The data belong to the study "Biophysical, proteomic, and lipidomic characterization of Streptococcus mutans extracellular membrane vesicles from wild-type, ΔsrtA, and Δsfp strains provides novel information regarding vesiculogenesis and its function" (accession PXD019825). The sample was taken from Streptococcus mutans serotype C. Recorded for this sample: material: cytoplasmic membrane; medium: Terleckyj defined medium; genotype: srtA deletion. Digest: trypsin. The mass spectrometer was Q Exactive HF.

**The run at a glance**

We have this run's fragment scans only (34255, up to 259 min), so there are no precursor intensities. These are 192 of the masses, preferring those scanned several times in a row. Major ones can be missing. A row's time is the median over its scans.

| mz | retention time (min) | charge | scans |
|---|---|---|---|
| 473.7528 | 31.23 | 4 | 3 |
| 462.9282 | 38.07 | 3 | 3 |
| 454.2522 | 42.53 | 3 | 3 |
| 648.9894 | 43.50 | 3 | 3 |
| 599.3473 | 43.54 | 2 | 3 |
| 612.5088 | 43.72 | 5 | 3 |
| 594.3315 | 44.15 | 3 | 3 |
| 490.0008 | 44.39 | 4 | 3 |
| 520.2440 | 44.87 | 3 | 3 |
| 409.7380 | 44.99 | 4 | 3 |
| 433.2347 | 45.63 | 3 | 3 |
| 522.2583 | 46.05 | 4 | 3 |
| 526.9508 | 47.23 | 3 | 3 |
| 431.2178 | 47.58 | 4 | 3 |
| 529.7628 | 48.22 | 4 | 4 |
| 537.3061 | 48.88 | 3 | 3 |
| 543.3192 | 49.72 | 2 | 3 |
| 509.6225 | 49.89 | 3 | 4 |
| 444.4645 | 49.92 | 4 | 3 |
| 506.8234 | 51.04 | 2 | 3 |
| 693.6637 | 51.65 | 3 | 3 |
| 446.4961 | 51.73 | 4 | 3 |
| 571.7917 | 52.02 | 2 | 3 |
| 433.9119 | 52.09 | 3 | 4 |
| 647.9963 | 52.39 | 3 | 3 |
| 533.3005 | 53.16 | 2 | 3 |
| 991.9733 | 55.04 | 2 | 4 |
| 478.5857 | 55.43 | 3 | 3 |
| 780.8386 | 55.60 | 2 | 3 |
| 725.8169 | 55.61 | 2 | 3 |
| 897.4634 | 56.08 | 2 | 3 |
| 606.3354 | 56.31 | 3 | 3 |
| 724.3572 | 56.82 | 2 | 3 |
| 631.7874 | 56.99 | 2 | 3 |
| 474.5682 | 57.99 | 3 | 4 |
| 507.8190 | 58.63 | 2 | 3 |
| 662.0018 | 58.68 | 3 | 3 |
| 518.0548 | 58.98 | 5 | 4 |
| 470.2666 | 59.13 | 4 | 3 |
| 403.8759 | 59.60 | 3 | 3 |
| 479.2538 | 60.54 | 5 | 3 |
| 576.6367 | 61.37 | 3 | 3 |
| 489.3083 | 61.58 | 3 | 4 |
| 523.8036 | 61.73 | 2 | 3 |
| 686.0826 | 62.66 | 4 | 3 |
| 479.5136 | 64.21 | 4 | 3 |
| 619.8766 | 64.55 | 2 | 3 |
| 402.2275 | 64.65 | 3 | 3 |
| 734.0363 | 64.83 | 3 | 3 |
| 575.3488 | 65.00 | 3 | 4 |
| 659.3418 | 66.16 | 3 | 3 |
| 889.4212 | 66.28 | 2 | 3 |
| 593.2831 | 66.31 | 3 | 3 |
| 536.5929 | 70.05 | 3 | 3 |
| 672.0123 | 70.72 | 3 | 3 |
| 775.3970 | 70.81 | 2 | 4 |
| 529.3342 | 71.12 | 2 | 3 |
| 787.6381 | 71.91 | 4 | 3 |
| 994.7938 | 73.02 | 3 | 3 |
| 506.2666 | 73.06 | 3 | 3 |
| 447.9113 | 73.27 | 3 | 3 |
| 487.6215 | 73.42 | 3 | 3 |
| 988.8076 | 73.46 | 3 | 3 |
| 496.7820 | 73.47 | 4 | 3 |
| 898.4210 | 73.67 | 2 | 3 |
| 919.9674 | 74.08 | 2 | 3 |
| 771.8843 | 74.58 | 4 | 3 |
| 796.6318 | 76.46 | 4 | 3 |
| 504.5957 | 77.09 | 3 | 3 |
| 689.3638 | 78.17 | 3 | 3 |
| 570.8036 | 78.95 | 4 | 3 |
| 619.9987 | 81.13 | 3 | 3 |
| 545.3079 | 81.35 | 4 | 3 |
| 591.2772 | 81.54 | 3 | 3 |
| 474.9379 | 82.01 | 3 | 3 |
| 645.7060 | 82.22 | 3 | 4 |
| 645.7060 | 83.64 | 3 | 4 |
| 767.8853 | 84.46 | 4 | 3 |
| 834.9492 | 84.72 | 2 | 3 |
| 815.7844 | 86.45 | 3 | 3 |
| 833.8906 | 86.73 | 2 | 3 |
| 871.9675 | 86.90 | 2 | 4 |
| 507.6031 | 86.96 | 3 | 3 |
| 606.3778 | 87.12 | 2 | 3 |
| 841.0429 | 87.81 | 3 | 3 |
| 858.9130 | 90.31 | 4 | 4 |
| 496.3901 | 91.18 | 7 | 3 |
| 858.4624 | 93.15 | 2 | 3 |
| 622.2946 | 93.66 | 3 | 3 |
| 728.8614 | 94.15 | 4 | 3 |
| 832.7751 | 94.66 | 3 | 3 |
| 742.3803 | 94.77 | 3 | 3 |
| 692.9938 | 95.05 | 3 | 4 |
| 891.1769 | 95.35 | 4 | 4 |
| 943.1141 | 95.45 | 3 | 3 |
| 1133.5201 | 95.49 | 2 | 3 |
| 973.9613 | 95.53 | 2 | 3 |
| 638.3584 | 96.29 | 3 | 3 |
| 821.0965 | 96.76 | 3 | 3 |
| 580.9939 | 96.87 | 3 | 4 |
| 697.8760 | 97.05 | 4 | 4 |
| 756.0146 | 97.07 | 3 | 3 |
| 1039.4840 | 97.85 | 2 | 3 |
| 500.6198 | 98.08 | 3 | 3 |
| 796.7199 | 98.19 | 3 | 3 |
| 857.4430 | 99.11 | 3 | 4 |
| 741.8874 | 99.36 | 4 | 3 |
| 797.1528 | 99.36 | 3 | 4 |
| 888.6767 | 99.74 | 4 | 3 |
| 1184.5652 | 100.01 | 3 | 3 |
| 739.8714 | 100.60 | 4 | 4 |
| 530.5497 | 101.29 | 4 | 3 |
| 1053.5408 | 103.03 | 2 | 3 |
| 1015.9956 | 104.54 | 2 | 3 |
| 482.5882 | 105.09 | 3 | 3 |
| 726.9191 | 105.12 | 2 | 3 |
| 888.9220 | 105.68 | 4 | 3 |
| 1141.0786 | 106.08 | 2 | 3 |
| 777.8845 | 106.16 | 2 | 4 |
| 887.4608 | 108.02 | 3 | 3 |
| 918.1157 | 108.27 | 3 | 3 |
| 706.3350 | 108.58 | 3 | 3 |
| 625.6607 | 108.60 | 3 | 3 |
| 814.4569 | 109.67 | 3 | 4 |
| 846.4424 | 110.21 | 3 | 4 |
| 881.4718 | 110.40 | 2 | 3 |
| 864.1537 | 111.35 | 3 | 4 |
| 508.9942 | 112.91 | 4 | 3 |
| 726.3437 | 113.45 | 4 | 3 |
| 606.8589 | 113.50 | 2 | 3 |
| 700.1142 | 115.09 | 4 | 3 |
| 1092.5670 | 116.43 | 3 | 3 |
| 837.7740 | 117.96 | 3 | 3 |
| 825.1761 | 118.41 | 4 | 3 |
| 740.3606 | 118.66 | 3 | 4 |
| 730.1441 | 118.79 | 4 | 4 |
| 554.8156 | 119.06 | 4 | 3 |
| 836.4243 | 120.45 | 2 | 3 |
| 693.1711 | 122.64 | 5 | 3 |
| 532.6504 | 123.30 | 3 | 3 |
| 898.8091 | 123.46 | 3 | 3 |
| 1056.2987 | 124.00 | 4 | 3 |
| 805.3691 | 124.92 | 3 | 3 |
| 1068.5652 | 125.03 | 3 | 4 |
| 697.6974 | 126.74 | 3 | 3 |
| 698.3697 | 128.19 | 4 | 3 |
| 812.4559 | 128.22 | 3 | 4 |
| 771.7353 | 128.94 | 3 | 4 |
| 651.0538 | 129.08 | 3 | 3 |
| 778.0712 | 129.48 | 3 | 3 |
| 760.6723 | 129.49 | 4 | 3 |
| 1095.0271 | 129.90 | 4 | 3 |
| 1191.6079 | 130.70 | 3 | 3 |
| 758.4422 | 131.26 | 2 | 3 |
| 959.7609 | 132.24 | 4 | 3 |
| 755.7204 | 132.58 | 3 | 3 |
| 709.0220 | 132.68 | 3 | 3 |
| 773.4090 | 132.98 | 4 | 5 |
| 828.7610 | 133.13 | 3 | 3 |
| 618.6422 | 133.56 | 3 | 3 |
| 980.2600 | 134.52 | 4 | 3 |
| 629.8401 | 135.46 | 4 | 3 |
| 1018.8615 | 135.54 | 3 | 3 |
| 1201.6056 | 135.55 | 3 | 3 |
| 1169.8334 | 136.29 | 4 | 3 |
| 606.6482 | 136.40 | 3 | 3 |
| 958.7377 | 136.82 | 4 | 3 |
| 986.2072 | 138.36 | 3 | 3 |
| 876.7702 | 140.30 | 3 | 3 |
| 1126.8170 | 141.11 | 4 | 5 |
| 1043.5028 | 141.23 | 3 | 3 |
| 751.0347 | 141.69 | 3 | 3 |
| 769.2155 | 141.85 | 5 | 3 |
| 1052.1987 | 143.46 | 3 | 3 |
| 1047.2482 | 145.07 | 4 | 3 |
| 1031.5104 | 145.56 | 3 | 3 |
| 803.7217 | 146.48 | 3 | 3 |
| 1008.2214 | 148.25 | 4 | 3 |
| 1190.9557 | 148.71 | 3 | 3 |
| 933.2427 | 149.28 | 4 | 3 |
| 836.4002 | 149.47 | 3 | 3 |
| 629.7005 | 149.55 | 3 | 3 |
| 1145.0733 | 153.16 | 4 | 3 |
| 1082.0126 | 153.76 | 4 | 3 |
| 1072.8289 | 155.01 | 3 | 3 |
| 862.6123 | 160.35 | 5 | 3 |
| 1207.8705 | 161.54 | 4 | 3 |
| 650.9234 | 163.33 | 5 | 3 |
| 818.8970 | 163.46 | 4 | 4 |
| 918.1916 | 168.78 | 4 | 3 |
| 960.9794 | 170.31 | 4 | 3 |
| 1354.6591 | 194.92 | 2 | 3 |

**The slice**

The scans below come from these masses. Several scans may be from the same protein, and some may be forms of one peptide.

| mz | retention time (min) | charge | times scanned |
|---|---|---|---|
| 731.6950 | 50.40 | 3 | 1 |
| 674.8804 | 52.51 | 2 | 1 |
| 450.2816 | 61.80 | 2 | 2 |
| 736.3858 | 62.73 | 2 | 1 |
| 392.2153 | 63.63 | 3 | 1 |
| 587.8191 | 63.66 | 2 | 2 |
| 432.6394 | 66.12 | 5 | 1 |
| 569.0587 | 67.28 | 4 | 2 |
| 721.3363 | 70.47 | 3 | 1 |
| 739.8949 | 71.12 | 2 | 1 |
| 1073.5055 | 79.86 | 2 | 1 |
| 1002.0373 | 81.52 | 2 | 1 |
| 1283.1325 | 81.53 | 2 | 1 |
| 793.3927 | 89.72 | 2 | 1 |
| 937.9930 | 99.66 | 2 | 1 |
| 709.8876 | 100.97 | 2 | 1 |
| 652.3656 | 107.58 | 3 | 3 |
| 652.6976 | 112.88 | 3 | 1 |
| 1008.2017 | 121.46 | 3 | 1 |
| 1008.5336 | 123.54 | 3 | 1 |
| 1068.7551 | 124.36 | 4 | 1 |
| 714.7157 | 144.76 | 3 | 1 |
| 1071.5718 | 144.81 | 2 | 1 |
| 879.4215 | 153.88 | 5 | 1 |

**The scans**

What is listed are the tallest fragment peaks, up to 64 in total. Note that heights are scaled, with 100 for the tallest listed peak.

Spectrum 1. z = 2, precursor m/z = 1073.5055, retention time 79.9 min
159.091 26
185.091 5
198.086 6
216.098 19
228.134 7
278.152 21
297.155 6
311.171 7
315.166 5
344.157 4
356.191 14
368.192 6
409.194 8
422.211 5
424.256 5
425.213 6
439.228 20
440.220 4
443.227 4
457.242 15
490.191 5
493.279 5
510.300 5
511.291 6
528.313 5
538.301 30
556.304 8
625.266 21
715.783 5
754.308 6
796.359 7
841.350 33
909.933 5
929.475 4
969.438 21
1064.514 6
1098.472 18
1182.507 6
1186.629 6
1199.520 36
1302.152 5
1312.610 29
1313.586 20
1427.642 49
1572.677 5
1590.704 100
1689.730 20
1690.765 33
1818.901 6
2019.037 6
Sequences that fit:
* AGINTVYDLTEKSESEMMK - 0.99
From: DNA-directed RNA polymerase subunit alpha (rpoA, Q8DS36)
Identified fragments:
198.09,NT-H2O internal
216.10,NT internal
228.13,IN internal
278.15,y2
297.16,NTV-H2O internal
315.17,NTV internal
356.19,b4
409.19,y3
439.23,b5-H2O
440.22,b5-NH3
457.24,b5
528.31,a6
538.30,b6-H2O
556.30,b6
625.27,y5
754.31,y6
841.35,y7
929.48,b9-H2O
969.44,y8
1064.51,precursor-H2O²⁺
1098.47,y9
1182.51,y10-NH3
1199.52,y10
1312.61,y11
1427.64,y12
1572.68,y13-H2O
1590.70,y13

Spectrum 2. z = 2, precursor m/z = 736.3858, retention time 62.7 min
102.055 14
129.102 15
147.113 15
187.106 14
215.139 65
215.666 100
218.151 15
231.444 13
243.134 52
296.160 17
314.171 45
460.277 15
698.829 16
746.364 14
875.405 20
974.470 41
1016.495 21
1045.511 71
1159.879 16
Sequences that fit:
* ELAIAVENGDLEAK - 0.99
From: RNA polymerase sigma factor SigA (sigA, O33662)
Identified fragments:
102.06,a1
129.10,y1-H2O
147.11,y1
215.14,a2
218.15,y2
243.13,b2
296.16,b3-H2O
314.17,b3
460.28,y4
746.36,y7
875.41,y8
974.47,y9
1045.51,y10

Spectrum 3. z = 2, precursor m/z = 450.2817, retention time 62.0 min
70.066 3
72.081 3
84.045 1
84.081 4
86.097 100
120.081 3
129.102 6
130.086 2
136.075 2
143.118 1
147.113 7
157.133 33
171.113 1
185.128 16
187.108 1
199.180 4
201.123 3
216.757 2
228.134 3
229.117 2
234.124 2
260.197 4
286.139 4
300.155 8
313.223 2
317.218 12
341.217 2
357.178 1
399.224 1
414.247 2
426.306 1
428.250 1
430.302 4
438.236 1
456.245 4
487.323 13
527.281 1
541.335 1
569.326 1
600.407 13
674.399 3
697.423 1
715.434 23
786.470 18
Sequences that fit:
* LADLGLGLK - 0.99
From: DNA-directed RNA polymerase subunit alpha (rpoA, Q8DS36)
Identified fragments:
84.08,K-NH3 immonium
86.10,L/I immonium
129.10,y1-H2O
130.09,y1-NH3
143.12,LG-CO internal
147.11,y1
157.13,a2
171.11,LG internal
185.13,b2
201.12,DL-CO internal
228.13,GLG internal
229.12,DL internal
260.20,y2
286.14,DLG internal
300.16,b3
317.22,y3
341.22,LGLG internal
357.18,ADLG internal
399.22,DLGL internal
430.30,y4
487.32,y5
600.41,y6
697.42,y7-H2O
715.43,y7
786.47,y8

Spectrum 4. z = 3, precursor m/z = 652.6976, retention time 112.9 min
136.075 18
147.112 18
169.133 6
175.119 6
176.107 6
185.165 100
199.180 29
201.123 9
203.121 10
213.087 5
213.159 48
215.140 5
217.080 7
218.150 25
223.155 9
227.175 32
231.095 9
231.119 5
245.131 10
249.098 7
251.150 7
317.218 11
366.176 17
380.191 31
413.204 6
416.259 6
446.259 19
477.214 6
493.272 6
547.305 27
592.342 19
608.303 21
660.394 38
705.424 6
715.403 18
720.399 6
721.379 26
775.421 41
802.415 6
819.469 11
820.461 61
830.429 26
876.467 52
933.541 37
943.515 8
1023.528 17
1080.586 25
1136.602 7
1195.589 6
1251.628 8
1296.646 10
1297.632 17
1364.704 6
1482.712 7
Sequences that fit:
* VLIEHLN(+0.98)LFTDLTEVAK - 0.95
From: DNA-directed RNA polymerase subunit alpha (rpoA, Q8DS36)
Identified fragments:
147.11,y1
185.17,a2
199.18,LI-CO internal
201.12,y2-NH3
213.09,TE-H2O internal
213.16,b2
215.14,LT internal
217.08,TD internal
218.15,y2
223.16,HL-CO internal
227.18,LI internal
231.10,TE internal
251.15,HL internal
317.22,y3
366.18,HLN(+0.98) internal
380.19,IEH internal
446.26,y4
493.27,LIEH internal
547.31,y5
592.34,b5
660.39,y6
705.42,b6
775.42,y7
820.46,b7
876.47,y8
933.54,b8
1023.53,y9
1080.59,b9
1136.60,y10
1251.63,y11
1364.70,y12

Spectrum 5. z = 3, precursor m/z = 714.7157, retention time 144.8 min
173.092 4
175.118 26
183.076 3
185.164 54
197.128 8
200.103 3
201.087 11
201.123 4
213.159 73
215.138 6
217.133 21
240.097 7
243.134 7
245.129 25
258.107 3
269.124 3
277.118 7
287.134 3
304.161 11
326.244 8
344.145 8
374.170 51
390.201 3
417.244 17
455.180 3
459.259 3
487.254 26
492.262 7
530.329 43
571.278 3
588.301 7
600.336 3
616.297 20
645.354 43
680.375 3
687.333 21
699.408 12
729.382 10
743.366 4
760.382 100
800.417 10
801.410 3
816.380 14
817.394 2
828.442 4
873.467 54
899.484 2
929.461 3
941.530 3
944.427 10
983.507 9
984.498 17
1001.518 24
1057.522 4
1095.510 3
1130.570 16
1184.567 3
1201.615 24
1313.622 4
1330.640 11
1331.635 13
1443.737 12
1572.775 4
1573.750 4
Sequences that fit:
* LVIPFELEAEQIDDLLER - 0.99
From: RNA polymerase sigma factor SigA (sigA, O33662)
Identified fragments:
173.09,EA-CO internal
175.12,y1
183.08,EA-H2O internal
185.16,a2
201.09,EA internal
213.16,b2
215.14,EL-CO internal
217.13,PF-CO internal
240.10,EQ-H2O internal
243.13,EL internal
245.13,PF internal
258.11,EQ internal
277.12,FE internal
287.13,y2-NH3
304.16,y2
326.24,b3
344.15,IDD internal
374.17,PFE internal
390.20,FEL internal
417.24,y3
487.25,IPFE internal
492.26,y8-H2O²⁺
530.33,y4
616.30,PFELE internal
645.35,y5
687.33,PFELEA internal
699.41,b6
760.38,y6
873.47,y7
941.53,b8
983.51,y8-H2O
984.50,y8-NH3
1001.52,y8
1130.57,y9
1184.57,y10-NH3
1201.62,y10
1313.62,y11-NH3
1330.64,y11
1331.64,y11 isotope
1443.74,y12
1572.78,y13

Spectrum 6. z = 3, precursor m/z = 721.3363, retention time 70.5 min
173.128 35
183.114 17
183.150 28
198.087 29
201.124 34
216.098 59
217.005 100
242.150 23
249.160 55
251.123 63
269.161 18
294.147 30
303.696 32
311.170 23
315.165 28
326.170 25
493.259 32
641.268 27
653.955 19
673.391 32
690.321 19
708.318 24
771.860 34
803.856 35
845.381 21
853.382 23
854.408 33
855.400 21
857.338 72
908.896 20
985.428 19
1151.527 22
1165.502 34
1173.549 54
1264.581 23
Compared with scan 1, this peptide measures about 15.99 Da heavier. Shifted by that mass: that scan's y2 to 294.15, y5 to 641.27, y7 to 857.34, y8 to 985.43.
Sequences that fit:
* AGINTVYDLTEKSESEMM(+15.99)K - 0.75
* AGINTVYDLTEKSESEM(+15.99)MK - 0.10
From: DNA-directed RNA polymerase subunit alpha (rpoA, Q8DS36)
Identified fragments for the leading candidate:
242.15,b3
294.15,y2
641.27,y5
803.86,y13²⁺
853.38,y14²⁺
857.34,y7
985.43,y8
1151.53,y10-CH4SO

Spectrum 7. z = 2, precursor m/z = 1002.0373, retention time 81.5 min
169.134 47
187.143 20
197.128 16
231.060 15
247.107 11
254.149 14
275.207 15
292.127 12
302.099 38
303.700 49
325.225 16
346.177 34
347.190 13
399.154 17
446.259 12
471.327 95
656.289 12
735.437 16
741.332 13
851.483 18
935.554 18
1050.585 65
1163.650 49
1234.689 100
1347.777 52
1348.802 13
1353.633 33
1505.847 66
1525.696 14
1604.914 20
Sequences that fit:
* DDAPVGTLAIDSIYTPVKK - 0.99
From: DNA-directed RNA polymerase subunit alpha (rpoA, Q8DS36)
Identified fragments:
169.13,PV-CO internal
197.13,PV internal
231.06,b2
254.15,PVG internal
275.21,y2
302.10,b3
399.15,b4
471.33,y4
656.29,b7
735.44,y6
851.48,y16²⁺
935.55,y8
1050.59,y9
1163.65,y10
1234.69,y11
1347.78,y12
1505.85,y14
1604.91,y15

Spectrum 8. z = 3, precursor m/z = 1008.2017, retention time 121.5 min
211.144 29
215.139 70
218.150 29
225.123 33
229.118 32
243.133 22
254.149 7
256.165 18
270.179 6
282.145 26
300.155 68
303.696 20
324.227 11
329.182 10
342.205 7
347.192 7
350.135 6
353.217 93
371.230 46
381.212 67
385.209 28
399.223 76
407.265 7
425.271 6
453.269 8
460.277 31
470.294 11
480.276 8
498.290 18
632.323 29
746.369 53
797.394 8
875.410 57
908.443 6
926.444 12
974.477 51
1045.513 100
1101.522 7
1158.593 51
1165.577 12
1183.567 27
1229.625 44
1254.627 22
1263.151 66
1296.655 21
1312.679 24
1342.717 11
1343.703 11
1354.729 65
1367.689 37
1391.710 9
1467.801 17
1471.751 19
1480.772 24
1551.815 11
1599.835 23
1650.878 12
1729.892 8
Against scan 2, this peptide measures about 1550.83 Da heavier. Recurring here: that scan's b2, y2, y4, y7, y8, y9 and y10.
Sequences that fit:
* EIGVVPLLTNEEEKELAIAVENGDLEAK - 0.99
From: RNA polymerase sigma factor SigA (sigA, O33662)
Identified fragments:
211.14,PL internal
215.14,a2
218.15,y2
225.12,b2-H2O
229.12,VE internal
243.13,b2
256.17,GVV internal
270.18,IGV internal
282.15,b3-H2O
300.16,b3
324.23,PLL internal
329.18,y3-H2O
347.19,y3
353.22,GVVP internal
371.23,a4
381.21,b4-H2O
399.22,b4
425.27,PLLT internal
460.28,y4
470.29,a5
480.28,b5-H2O
498.29,b5
632.32,y6
746.37,y7
875.41,y8
974.48,y9
1045.51,y10
1158.59,y11
1229.63,y12
1254.63,y23-NH3²⁺
1263.15,y23²⁺
1312.68,y24²⁺
1342.72,y13
1471.75,y14
1551.82,b14
1599.84,y15

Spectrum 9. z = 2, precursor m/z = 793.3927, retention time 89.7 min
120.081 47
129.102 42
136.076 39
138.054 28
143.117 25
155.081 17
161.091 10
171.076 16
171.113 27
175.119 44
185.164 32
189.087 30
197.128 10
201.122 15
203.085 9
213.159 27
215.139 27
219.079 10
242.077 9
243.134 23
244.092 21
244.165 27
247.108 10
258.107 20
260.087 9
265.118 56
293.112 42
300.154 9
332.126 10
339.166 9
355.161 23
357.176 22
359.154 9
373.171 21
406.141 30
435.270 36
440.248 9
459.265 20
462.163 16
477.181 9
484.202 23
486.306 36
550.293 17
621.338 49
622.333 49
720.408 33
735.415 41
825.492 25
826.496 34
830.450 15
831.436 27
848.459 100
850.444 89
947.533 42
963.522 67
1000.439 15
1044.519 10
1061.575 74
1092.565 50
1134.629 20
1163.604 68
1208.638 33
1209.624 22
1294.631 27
Sequences that fit:
* TSSTFNVQVADFIR with an M+1 precursor - 0.50
* TSSTFN(+0.98)VQVADFIR - 0.10
From: RNA polymerase sigma factor SigA (sigA, O33662), if the peptide is right
Identified fragments for the leading candidate:
120.08,F immonium
161.09,a2
171.08,b2-H2O
175.12,y1
189.09,b2
258.11,b3-H2O
359.15,b4-H2O
435.27,y3
550.29,y4
621.34,y5
720.41,y6
830.45,y7-H2O
831.44,y7-NH3
848.46,y7
947.53,y8
1061.58,y9
1208.64,y10

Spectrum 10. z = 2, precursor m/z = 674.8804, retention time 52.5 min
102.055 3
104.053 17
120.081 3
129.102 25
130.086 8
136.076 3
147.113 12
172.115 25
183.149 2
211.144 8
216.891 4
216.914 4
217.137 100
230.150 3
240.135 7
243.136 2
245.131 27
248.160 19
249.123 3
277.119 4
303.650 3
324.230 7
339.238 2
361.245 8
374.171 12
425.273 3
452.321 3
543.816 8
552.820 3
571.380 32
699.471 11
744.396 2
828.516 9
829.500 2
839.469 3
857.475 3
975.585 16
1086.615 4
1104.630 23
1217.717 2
Sequences that fit:
* MIEFEKPIITK - 0.99
From: DNA-directed RNA polymerase subunit alpha (rpoA, Q8DS36)
Identified fragments:
102.06,E immonium
104.05,M immonium
120.08,F immonium
129.10,y1-H2O
130.09,y1-NH3
147.11,y1
183.15,PI-CO internal
211.14,PI internal
217.14,a2
230.15,y2-H2O
243.14,IE internal
245.13,b2
248.16,y2
249.12,EF-CO internal
277.12,EF internal
324.23,PII internal
339.24,KPI internal
361.25,y3
374.17,b3
425.27,PIIT internal
452.32,KPII internal
543.82,y9-H2O²⁺
552.82,y9²⁺
571.38,y5
699.47,y6
828.52,y7
975.59,y8
1086.62,y9-H2O
1104.63,y9
1217.72,y10

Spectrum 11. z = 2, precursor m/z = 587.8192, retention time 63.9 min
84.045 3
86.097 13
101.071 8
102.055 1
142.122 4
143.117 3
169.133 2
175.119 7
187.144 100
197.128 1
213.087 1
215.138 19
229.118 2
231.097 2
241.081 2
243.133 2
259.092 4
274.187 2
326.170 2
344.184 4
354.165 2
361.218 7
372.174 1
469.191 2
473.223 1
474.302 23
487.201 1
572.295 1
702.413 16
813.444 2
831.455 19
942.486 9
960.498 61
Sequences that fit:
* TIEELDLSVR - 0.99
From: DNA-directed RNA polymerase subunit alpha (rpoA, Q8DS36)
Identified fragments:
84.05,E-H2O immonium
86.10,L/I immonium
102.06,E immonium
175.12,y1
187.14,a2
197.13,b2-H2O
215.14,b2
229.12,LD internal
231.10,EE-CO internal
241.08,EE-H2O internal
243.13,IE internal
259.09,EE internal
274.19,y2
326.17,b3-H2O
344.18,b3
354.17,IEE-H2O internal
361.22,y3
372.17,IEE internal
473.22,b4
474.30,y4
487.20,EELD internal
702.41,y6
813.44,y7-H2O
831.46,y7
942.49,y8-H2O
960.50,y8

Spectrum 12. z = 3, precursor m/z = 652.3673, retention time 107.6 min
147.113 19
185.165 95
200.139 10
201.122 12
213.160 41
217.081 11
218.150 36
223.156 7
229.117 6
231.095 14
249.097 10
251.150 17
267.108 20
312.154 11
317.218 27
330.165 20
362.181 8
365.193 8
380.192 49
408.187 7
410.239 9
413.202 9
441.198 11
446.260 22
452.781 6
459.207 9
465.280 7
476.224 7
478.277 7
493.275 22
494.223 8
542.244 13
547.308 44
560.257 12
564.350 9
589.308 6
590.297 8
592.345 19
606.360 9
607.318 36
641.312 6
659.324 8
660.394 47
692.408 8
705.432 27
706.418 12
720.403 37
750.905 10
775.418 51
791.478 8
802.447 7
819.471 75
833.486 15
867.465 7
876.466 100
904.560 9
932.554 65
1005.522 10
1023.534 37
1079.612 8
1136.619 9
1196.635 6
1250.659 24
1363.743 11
Relative to scan 4, this peptide measures about 0.99 Da lighter. The peaks in common include that scan's y3, y4, y5, y6, y7, y8, y9 and y10. Shifted by that mass: that scan's b7 to 819.47, b8 to 932.55, y11 to 1250.66, y12 to 1363.74.
Sequences that fit:
* VLIEHLNLFTDLTEVAK - 0.99
From: DNA-directed RNA polymerase subunit alpha (rpoA, Q8DS36)
Identified fragments:
147.11,y1
185.17,a2
200.14,y2-H2O
201.12,y2-NH3
213.16,b2
217.08,TD internal
218.15,y2
223.16,HL-CO internal
229.12,DL internal
231.10,TE internal
249.10,EH-H2O internal
251.15,HL internal
267.11,EH internal
312.15,TDL-H2O internal
317.22,y3
330.17,TDL internal
362.18,IEH-H2O internal
365.19,HLN internal
380.19,IEH internal
410.24,b7²⁺
446.26,y4
459.21,DLTE internal
478.28,HLNL internal
493.28,LIEH internal
547.31,y5
564.35,a5
592.35,b5
660.39,y6
705.43,b6
750.91,y13²⁺
775.42,y7
791.48,a7
802.45,b7-NH3
819.47,b7
876.47,y8
904.56,a8
932.55,b8
1005.52,y9-H2O
1023.53,y9
1136.62,y10
1250.66,y11
1363.74,y12

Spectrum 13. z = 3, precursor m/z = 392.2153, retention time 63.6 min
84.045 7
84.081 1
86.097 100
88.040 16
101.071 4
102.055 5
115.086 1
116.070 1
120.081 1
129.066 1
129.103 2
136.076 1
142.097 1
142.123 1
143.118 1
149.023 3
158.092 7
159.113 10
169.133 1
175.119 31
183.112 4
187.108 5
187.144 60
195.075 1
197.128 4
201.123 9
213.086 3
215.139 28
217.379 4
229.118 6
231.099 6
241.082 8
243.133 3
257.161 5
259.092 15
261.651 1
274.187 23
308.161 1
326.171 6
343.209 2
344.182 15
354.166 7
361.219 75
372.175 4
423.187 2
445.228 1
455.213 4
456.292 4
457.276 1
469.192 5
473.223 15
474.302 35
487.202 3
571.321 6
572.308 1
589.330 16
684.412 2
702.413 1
The same neutral mass as scan 11, in a different charge state and at about the same time. Recurring here: scan 11's b2, b3, b4, y1, y2, y3, y4 and y6.
Sequences that fit:
* TIEELDLSVR - 0.99
From: DNA-directed RNA polymerase subunit alpha (rpoA, Q8DS36)
Identified fragments:
84.05,E-H2O immonium
86.10,L/I immonium
88.04,D immonium
102.06,E immonium
158.09,y1-NH3
159.11,SV-CO internal
175.12,y1
183.11,LS-H2O internal
187.11,SV internal
187.14,a2
197.13,b2-H2O
201.12,LS internal
215.14,b2
229.12,LD internal
231.10,EE-CO internal
241.08,EE-H2O internal
243.13,IE internal
257.16,y2-NH3
259.09,EE internal
274.19,y2
326.17,b3-H2O
343.21,y3-H2O
344.18,b3
354.17,IEE-H2O internal
361.22,y3
372.18,IEE internal
445.23,a4
455.21,b4-H2O
456.29,y4-H2O
457.28,y4-NH3
473.22,b4
474.30,y4
487.20,EELD internal
571.32,y5-H2O
572.31,y5-NH3
589.33,y5
702.41,y6

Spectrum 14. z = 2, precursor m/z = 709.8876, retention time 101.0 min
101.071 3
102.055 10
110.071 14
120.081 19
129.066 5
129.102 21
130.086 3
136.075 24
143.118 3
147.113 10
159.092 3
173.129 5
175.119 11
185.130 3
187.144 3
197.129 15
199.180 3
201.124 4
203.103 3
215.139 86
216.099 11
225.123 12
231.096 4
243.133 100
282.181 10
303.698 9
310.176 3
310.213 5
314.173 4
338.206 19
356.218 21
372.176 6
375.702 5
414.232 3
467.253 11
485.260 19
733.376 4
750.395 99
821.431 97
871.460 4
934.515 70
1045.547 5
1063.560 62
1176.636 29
Sequences that fit:
* EIIEIAPLAYMR - 0.99
From: PhoH-like protein (IGS65_000655, A0AAX1K2P1)
Identified fragments:
102.06,a1
136.08,Y immonium
175.12,y1
185.13,IA internal
215.14,a2
225.12,b2-H2O
243.13,b2
282.18,IAP internal
314.17,EIA internal
338.21,b3-H2O
356.22,b3
375.70,y6²⁺
467.25,b4-H2O
485.26,b4
733.38,y6-NH3
750.40,y6
821.43,y7
934.52,y8
1045.55,y9-H2O
1063.56,y9
1176.64,y10

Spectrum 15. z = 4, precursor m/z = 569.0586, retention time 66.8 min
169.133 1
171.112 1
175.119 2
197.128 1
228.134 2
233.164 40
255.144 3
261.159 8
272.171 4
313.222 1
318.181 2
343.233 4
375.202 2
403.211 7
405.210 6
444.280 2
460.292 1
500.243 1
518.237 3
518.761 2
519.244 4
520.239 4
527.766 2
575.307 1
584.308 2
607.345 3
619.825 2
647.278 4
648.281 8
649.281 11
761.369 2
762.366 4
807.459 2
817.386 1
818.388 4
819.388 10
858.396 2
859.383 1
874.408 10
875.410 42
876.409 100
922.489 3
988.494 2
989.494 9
Sequences that fit:
* NKRDDAPVGTLAIDSIYTPVK - 0.90
From: DNA-directed RNA polymerase subunit alpha (rpoA, Q8DS36)
Identified fragments:
343.23,y3
444.28,y4
518.76,b10-H2O²⁺
527.77,b10²⁺
575.31,b11-H2O²⁺
584.31,b11²⁺
607.35,y5
619.83,b12²⁺
807.46,y7
922.49,y8
Probable co-eluting peptide: FLGGIEDMPR/2 at m/z 567.78, with y1 175.12, b2 261.16, y2 272.17, b3 318.18, b4 375.20, y3 403.21, y4 518.24, y5 647.28, y7 817.39, y8 874.41

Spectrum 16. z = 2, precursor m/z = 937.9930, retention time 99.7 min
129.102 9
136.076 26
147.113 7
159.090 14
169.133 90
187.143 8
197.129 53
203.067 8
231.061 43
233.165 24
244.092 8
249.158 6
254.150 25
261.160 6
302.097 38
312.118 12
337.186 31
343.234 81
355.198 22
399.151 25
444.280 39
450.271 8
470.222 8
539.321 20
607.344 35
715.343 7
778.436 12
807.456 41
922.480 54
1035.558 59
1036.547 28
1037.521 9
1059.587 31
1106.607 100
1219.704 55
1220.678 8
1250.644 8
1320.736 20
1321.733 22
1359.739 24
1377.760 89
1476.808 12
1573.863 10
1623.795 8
Compared with scan 7, the neutral mass is about 128.09 Da lighter. Recurring here: scan 7's b2, b3 and b4. Shifted by that mass: that scan's y2 to 147.11 (y1 here), y4 to 343.23 (y3 here), y6 to 607.34 (y5 here), y8 to 807.46 (y7 here), y9 to 922.48 (y8 here).
Sequences that fit:
* DDAPVGTLAIDSIYTPVK - 0.99
From: DNA-directed RNA polymerase subunit alpha (rpoA, Q8DS36)
Identified fragments:
129.10,y1-H2O
136.08,Y immonium
147.11,y1
169.13,PV-CO internal
197.13,PV internal
203.07,a2
231.06,b2
254.15,PVG internal
302.10,b3
343.23,y3
355.20,PVGT internal
399.15,b4
444.28,y4
539.32,PVGTLA internal
607.34,y5
778.44,y15-H2O²⁺
807.46,y7
922.48,y8
1035.56,y9
1106.61,y10
1219.70,y11
1320.74,y12
1321.73,y12 isotope
1359.74,y13-H2O
1377.76,y13
1476.81,y14
1573.86,y15

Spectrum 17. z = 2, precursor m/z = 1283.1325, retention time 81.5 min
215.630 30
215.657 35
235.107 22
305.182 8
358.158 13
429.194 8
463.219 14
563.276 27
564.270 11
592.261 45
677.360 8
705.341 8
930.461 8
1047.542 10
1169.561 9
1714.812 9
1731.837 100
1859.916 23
Sequences that fit:
* YAVEEIKPEELTDEELLGSNSAK with an M+1 precursor - 0.90
From: RNA polymerase sigma factor SigA (sigA, O33662)
Identified fragments:
235.11,b2
305.18,y3
358.16,VEE internal
463.22,b4
563.28,y6
564.27,a5
592.26,b5
705.34,b6
930.46,y17²⁺
1047.54,y10
1714.81,y16-NH3
1731.84,y16
1859.92,y17

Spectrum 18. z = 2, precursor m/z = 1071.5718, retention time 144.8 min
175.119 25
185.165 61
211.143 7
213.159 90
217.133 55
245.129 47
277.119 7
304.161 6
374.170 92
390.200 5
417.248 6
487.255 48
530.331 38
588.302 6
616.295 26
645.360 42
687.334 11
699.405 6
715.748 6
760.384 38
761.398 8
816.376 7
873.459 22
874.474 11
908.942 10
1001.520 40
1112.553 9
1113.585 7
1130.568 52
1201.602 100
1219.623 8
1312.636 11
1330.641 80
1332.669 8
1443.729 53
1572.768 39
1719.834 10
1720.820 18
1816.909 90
Same neutral mass as scan 5, in a different charge state and at about the same time. The peaks in common include that scan's y6, y7, y8, y9, y10, y11, y12 and y13.
Sequences that fit:
* LVIPFELEAEQIDDLLER - 0.99
From: RNA polymerase sigma factor SigA (sigA, O33662)
Identified fragments:
175.12,y1
185.17,a2
211.14,IP internal
213.16,b2
217.13,PF-CO internal
245.13,PF internal
277.12,FE internal
304.16,y2
374.17,PFE internal
390.20,FEL internal
417.25,y3
487.26,IPFE internal
530.33,y4
616.30,PFELE internal
645.36,y5
687.33,PFELEA internal
699.41,b6
760.38,y6
873.46,y7
908.94,y15²⁺
1001.52,y8
1112.55,y9-H2O
1130.57,y9
1201.60,y10
1312.64,y11-H2O
1330.64,y11
1443.73,y12
1572.77,y13
1719.83,y14
1816.91,y15

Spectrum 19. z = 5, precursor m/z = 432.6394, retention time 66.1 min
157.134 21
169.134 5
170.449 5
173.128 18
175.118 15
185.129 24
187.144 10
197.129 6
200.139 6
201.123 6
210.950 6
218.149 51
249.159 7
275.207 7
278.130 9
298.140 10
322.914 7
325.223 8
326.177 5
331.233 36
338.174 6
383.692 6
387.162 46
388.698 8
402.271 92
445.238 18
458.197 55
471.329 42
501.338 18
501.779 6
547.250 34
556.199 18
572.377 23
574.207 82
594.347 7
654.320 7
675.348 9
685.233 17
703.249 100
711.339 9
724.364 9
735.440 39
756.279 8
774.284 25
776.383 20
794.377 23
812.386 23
Against scan 7, the neutral mass is about 156.10 Da heavier. The peaks in common include scan 7's y2, y4 and y6. Moved by the same mass: scan 7's b2 to 387.16 (b3 here), b3 to 458.20 (b4 here), b7 to 812.39 (b8 here).
Sequences that fit:
* RDDAPVGTLAIDSIYTPVKK - 0.99
From: DNA-directed RNA polymerase subunit alpha (rpoA, Q8DS36)
Identified fragments:
275.21,y2
278.13,b5²⁺
325.22,PVK internal
387.16,b3
458.20,b4
471.33,y4
572.38,y5
654.32,b6
711.34,b7
735.44,y6
794.38,b8-H2O
812.39,b8

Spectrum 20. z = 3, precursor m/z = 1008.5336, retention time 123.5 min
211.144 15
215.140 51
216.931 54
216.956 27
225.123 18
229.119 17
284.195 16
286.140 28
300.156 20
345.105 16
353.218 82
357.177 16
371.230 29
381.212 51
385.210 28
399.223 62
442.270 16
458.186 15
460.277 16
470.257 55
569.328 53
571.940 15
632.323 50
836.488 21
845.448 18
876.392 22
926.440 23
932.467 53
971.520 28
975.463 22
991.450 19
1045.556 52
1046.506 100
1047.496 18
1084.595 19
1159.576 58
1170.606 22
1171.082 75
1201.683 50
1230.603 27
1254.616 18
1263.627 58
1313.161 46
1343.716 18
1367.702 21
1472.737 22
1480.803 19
Compared with scan 8, the neutral mass is about 1.00 Da heavier. Shared peaks include that scan's b3, b4, y4 and y6. Moved by the same mass: scan 8's y8 to 876.39, y9 to 975.46, y10 to 1046.51, y11 to 1159.58, y12 to 1230.60.
Sequences that fit:
* EIGVVPLLTNEEEKELAIAVEN(+0.98)GDLEAK - 0.90
From: RNA polymerase sigma factor SigA (sigA, O33662)
Identified fragments:
211.14,PL internal
215.14,a2
225.12,b2-H2O
229.12,VE internal
284.20,IAV internal
286.14,GDL internal
300.16,b3
353.22,GVVP internal
371.23,a4
381.21,b4-H2O
399.22,b4
442.27,y4-H2O
460.28,y4
632.32,y6
876.39,y8
975.46,y9
1046.51,y10
1159.58,y11
1230.60,y12
1254.62,y23-H2O²⁺
1263.63,y23²⁺
1313.16,y24²⁺
1343.72,y13
1472.74,y14

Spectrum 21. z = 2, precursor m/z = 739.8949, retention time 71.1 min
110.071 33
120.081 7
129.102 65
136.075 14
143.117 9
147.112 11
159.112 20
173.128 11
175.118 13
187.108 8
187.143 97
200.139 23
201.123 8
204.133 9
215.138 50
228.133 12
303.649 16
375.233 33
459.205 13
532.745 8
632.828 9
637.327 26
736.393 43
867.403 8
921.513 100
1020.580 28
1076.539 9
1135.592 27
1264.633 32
Sequences that fit:
* TLEDVGKVFDVTR - 0.99
From: RNA polymerase sigma factor SigA (sigA, O33662)
Identified fragments:
120.08,F immonium
173.13,VT-CO internal
175.12,y1
187.14,a2
201.12,VT internal
215.14,b2
375.23,y3
459.21,b4
632.83,y11²⁺
637.33,y5
736.39,y6
921.51,y8
1020.58,y9

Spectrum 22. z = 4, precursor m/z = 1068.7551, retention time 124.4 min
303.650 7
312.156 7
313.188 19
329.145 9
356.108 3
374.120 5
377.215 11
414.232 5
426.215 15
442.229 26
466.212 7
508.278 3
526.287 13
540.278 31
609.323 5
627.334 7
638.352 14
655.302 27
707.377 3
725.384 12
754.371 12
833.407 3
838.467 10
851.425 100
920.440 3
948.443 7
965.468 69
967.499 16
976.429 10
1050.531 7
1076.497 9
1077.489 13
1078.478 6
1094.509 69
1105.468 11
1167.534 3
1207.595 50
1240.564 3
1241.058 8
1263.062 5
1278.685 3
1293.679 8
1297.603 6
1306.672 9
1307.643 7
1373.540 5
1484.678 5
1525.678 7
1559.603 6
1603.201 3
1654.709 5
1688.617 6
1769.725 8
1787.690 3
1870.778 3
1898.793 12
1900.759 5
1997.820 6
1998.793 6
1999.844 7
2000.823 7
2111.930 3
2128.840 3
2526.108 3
Sequences that fit:
* IAQEPVSLETPIGEEDDSHLGDFIEDEVIENPVDYTTR - 0.90
From: RNA polymerase sigma factor SigA (sigA, O33662)
Identified fragments:
312.16,PVD internal
313.19,b3
329.15,AQE internal
356.11,EED-H2O internal
374.12,EED internal
377.22,y3
414.23,a4
426.22,y7²⁺
442.23,b4
526.29,PVSLE internal
540.28,y4
627.33,PVSLET internal
638.35,b6
655.30,y5
707.38,b7-H2O
725.38,b7
754.37,y6
833.41,y7-H2O
838.47,b8
851.43,y7
948.44,y8-NH3
965.47,y8
967.50,b9
1050.53,b10-H2O
1076.50,y9-H2O
1077.49,y9-NH3
1094.51,y9
1207.60,y10
1240.56,b23²⁺
1241.06,b23²⁺ isotope
1278.69,b12
1306.67,y11

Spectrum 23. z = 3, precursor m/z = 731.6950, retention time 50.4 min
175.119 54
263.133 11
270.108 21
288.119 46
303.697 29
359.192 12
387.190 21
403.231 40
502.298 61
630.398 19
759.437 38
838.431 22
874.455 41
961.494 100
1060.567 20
Sequences that fit:
* ATDVMKETEQVSDEKVLDR - 0.99
From: DNA-directed RNA polymerase subunit alpha (rpoA, Q8DS36)
Identified fragments:
175.12,y1
270.11,b3-H2O
288.12,b3
359.19,a4
387.19,b4
403.23,y3
502.30,y4
630.40,y5
759.44,y6
838.43,y14²⁺
874.46,y7
961.49,y8
1060.57,y9

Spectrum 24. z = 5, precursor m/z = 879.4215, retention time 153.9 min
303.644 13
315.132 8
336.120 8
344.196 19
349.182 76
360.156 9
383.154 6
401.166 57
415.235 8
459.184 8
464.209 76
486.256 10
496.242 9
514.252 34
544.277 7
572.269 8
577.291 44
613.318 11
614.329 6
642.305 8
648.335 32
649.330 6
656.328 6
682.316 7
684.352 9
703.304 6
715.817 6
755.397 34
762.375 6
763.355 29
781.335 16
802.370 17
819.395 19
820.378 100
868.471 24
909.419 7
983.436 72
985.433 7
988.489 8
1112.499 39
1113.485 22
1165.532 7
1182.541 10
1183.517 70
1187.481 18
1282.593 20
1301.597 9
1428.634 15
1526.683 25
Sequences that fit: no reliable match

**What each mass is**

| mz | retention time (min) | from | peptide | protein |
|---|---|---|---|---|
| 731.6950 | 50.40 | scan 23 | ATDVMKETEQVSDEKVLDR | rpoA |
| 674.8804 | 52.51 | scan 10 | MIEFEKPIITK | rpoA |
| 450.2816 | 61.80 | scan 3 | LADLGLGLK | rpoA |
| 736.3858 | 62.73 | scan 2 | ELAIAVENGDLEAK | sigA |
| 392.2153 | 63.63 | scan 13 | TIEELDLSVR | rpoA |
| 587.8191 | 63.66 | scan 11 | TIEELDLSVR | rpoA |
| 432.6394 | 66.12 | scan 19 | RDDAPVGTLAIDSIYTPVKK | rpoA |
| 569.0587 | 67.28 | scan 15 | NKRDDAPVGTLAIDSIYTPVK | rpoA |
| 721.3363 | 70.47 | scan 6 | AGINTVYDLTEKSESEMM(+15.99)K (site uncertain) | rpoA |
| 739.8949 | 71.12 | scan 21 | TLEDVGKVFDVTR | sigA |
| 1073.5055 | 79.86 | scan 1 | AGINTVYDLTEKSESEMMK | rpoA |
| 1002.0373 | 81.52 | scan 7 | DDAPVGTLAIDSIYTPVKK | rpoA |
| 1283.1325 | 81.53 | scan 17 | YAVEEIKPEELTDEELLGSNSAK with an M+1 precursor | sigA |
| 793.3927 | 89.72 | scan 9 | TSSTFNVQVADFIR with an M+1 precursor (only a guess) | sigA, if the peptide is right |
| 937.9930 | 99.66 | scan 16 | DDAPVGTLAIDSIYTPVK | rpoA |
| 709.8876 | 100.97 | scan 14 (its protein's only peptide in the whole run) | EIIEIAPLAYMR | PhoH-like protein (A0AAX1K2P1) (rests on one peptide) |
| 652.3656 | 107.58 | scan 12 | VLIEHLNLFTDLTEVAK | rpoA |
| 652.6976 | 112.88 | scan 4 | VLIEHLN(+0.98)LFTDLTEVAK | rpoA |
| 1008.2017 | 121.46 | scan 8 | EIGVVPLLTNEEEKELAIAVENGDLEAK | sigA |
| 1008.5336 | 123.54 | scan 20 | EIGVVPLLTNEEEKELAIAVEN(+0.98)GDLEAK | sigA |
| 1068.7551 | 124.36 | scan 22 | IAQEPVSLETPIGEEDDSHLGDFIEDEVIENPVDYTTR | sigA |
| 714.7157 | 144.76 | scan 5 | LVIPFELEAEQIDDLLER | sigA |
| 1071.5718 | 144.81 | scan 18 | LVIPFELEAEQIDDLLER | sigA |
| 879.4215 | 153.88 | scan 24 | unknown | - |

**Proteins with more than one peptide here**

- Scans 1, 3, 4, 6, 7, 10, 11, 12, 13, 15, 16, 19 and 23: 10 peptides of DNA-directed RNA polymerase subunit alpha (rpoA, Q8DS36). These scans cover residues 1-11, 152-173, 214-259, 267-285 and 301-309 of its 312 residues.
- Scans 2, 5, 8, 17, 18, 20, 21 and 22: 6 peptides of RNA polymerase sigma factor SigA (sigA, O33662). These scans cover residues 38-55, 74-96, 107-134, 258-295 and 330-342 of its 371 residues. Scan 9 may belong here too.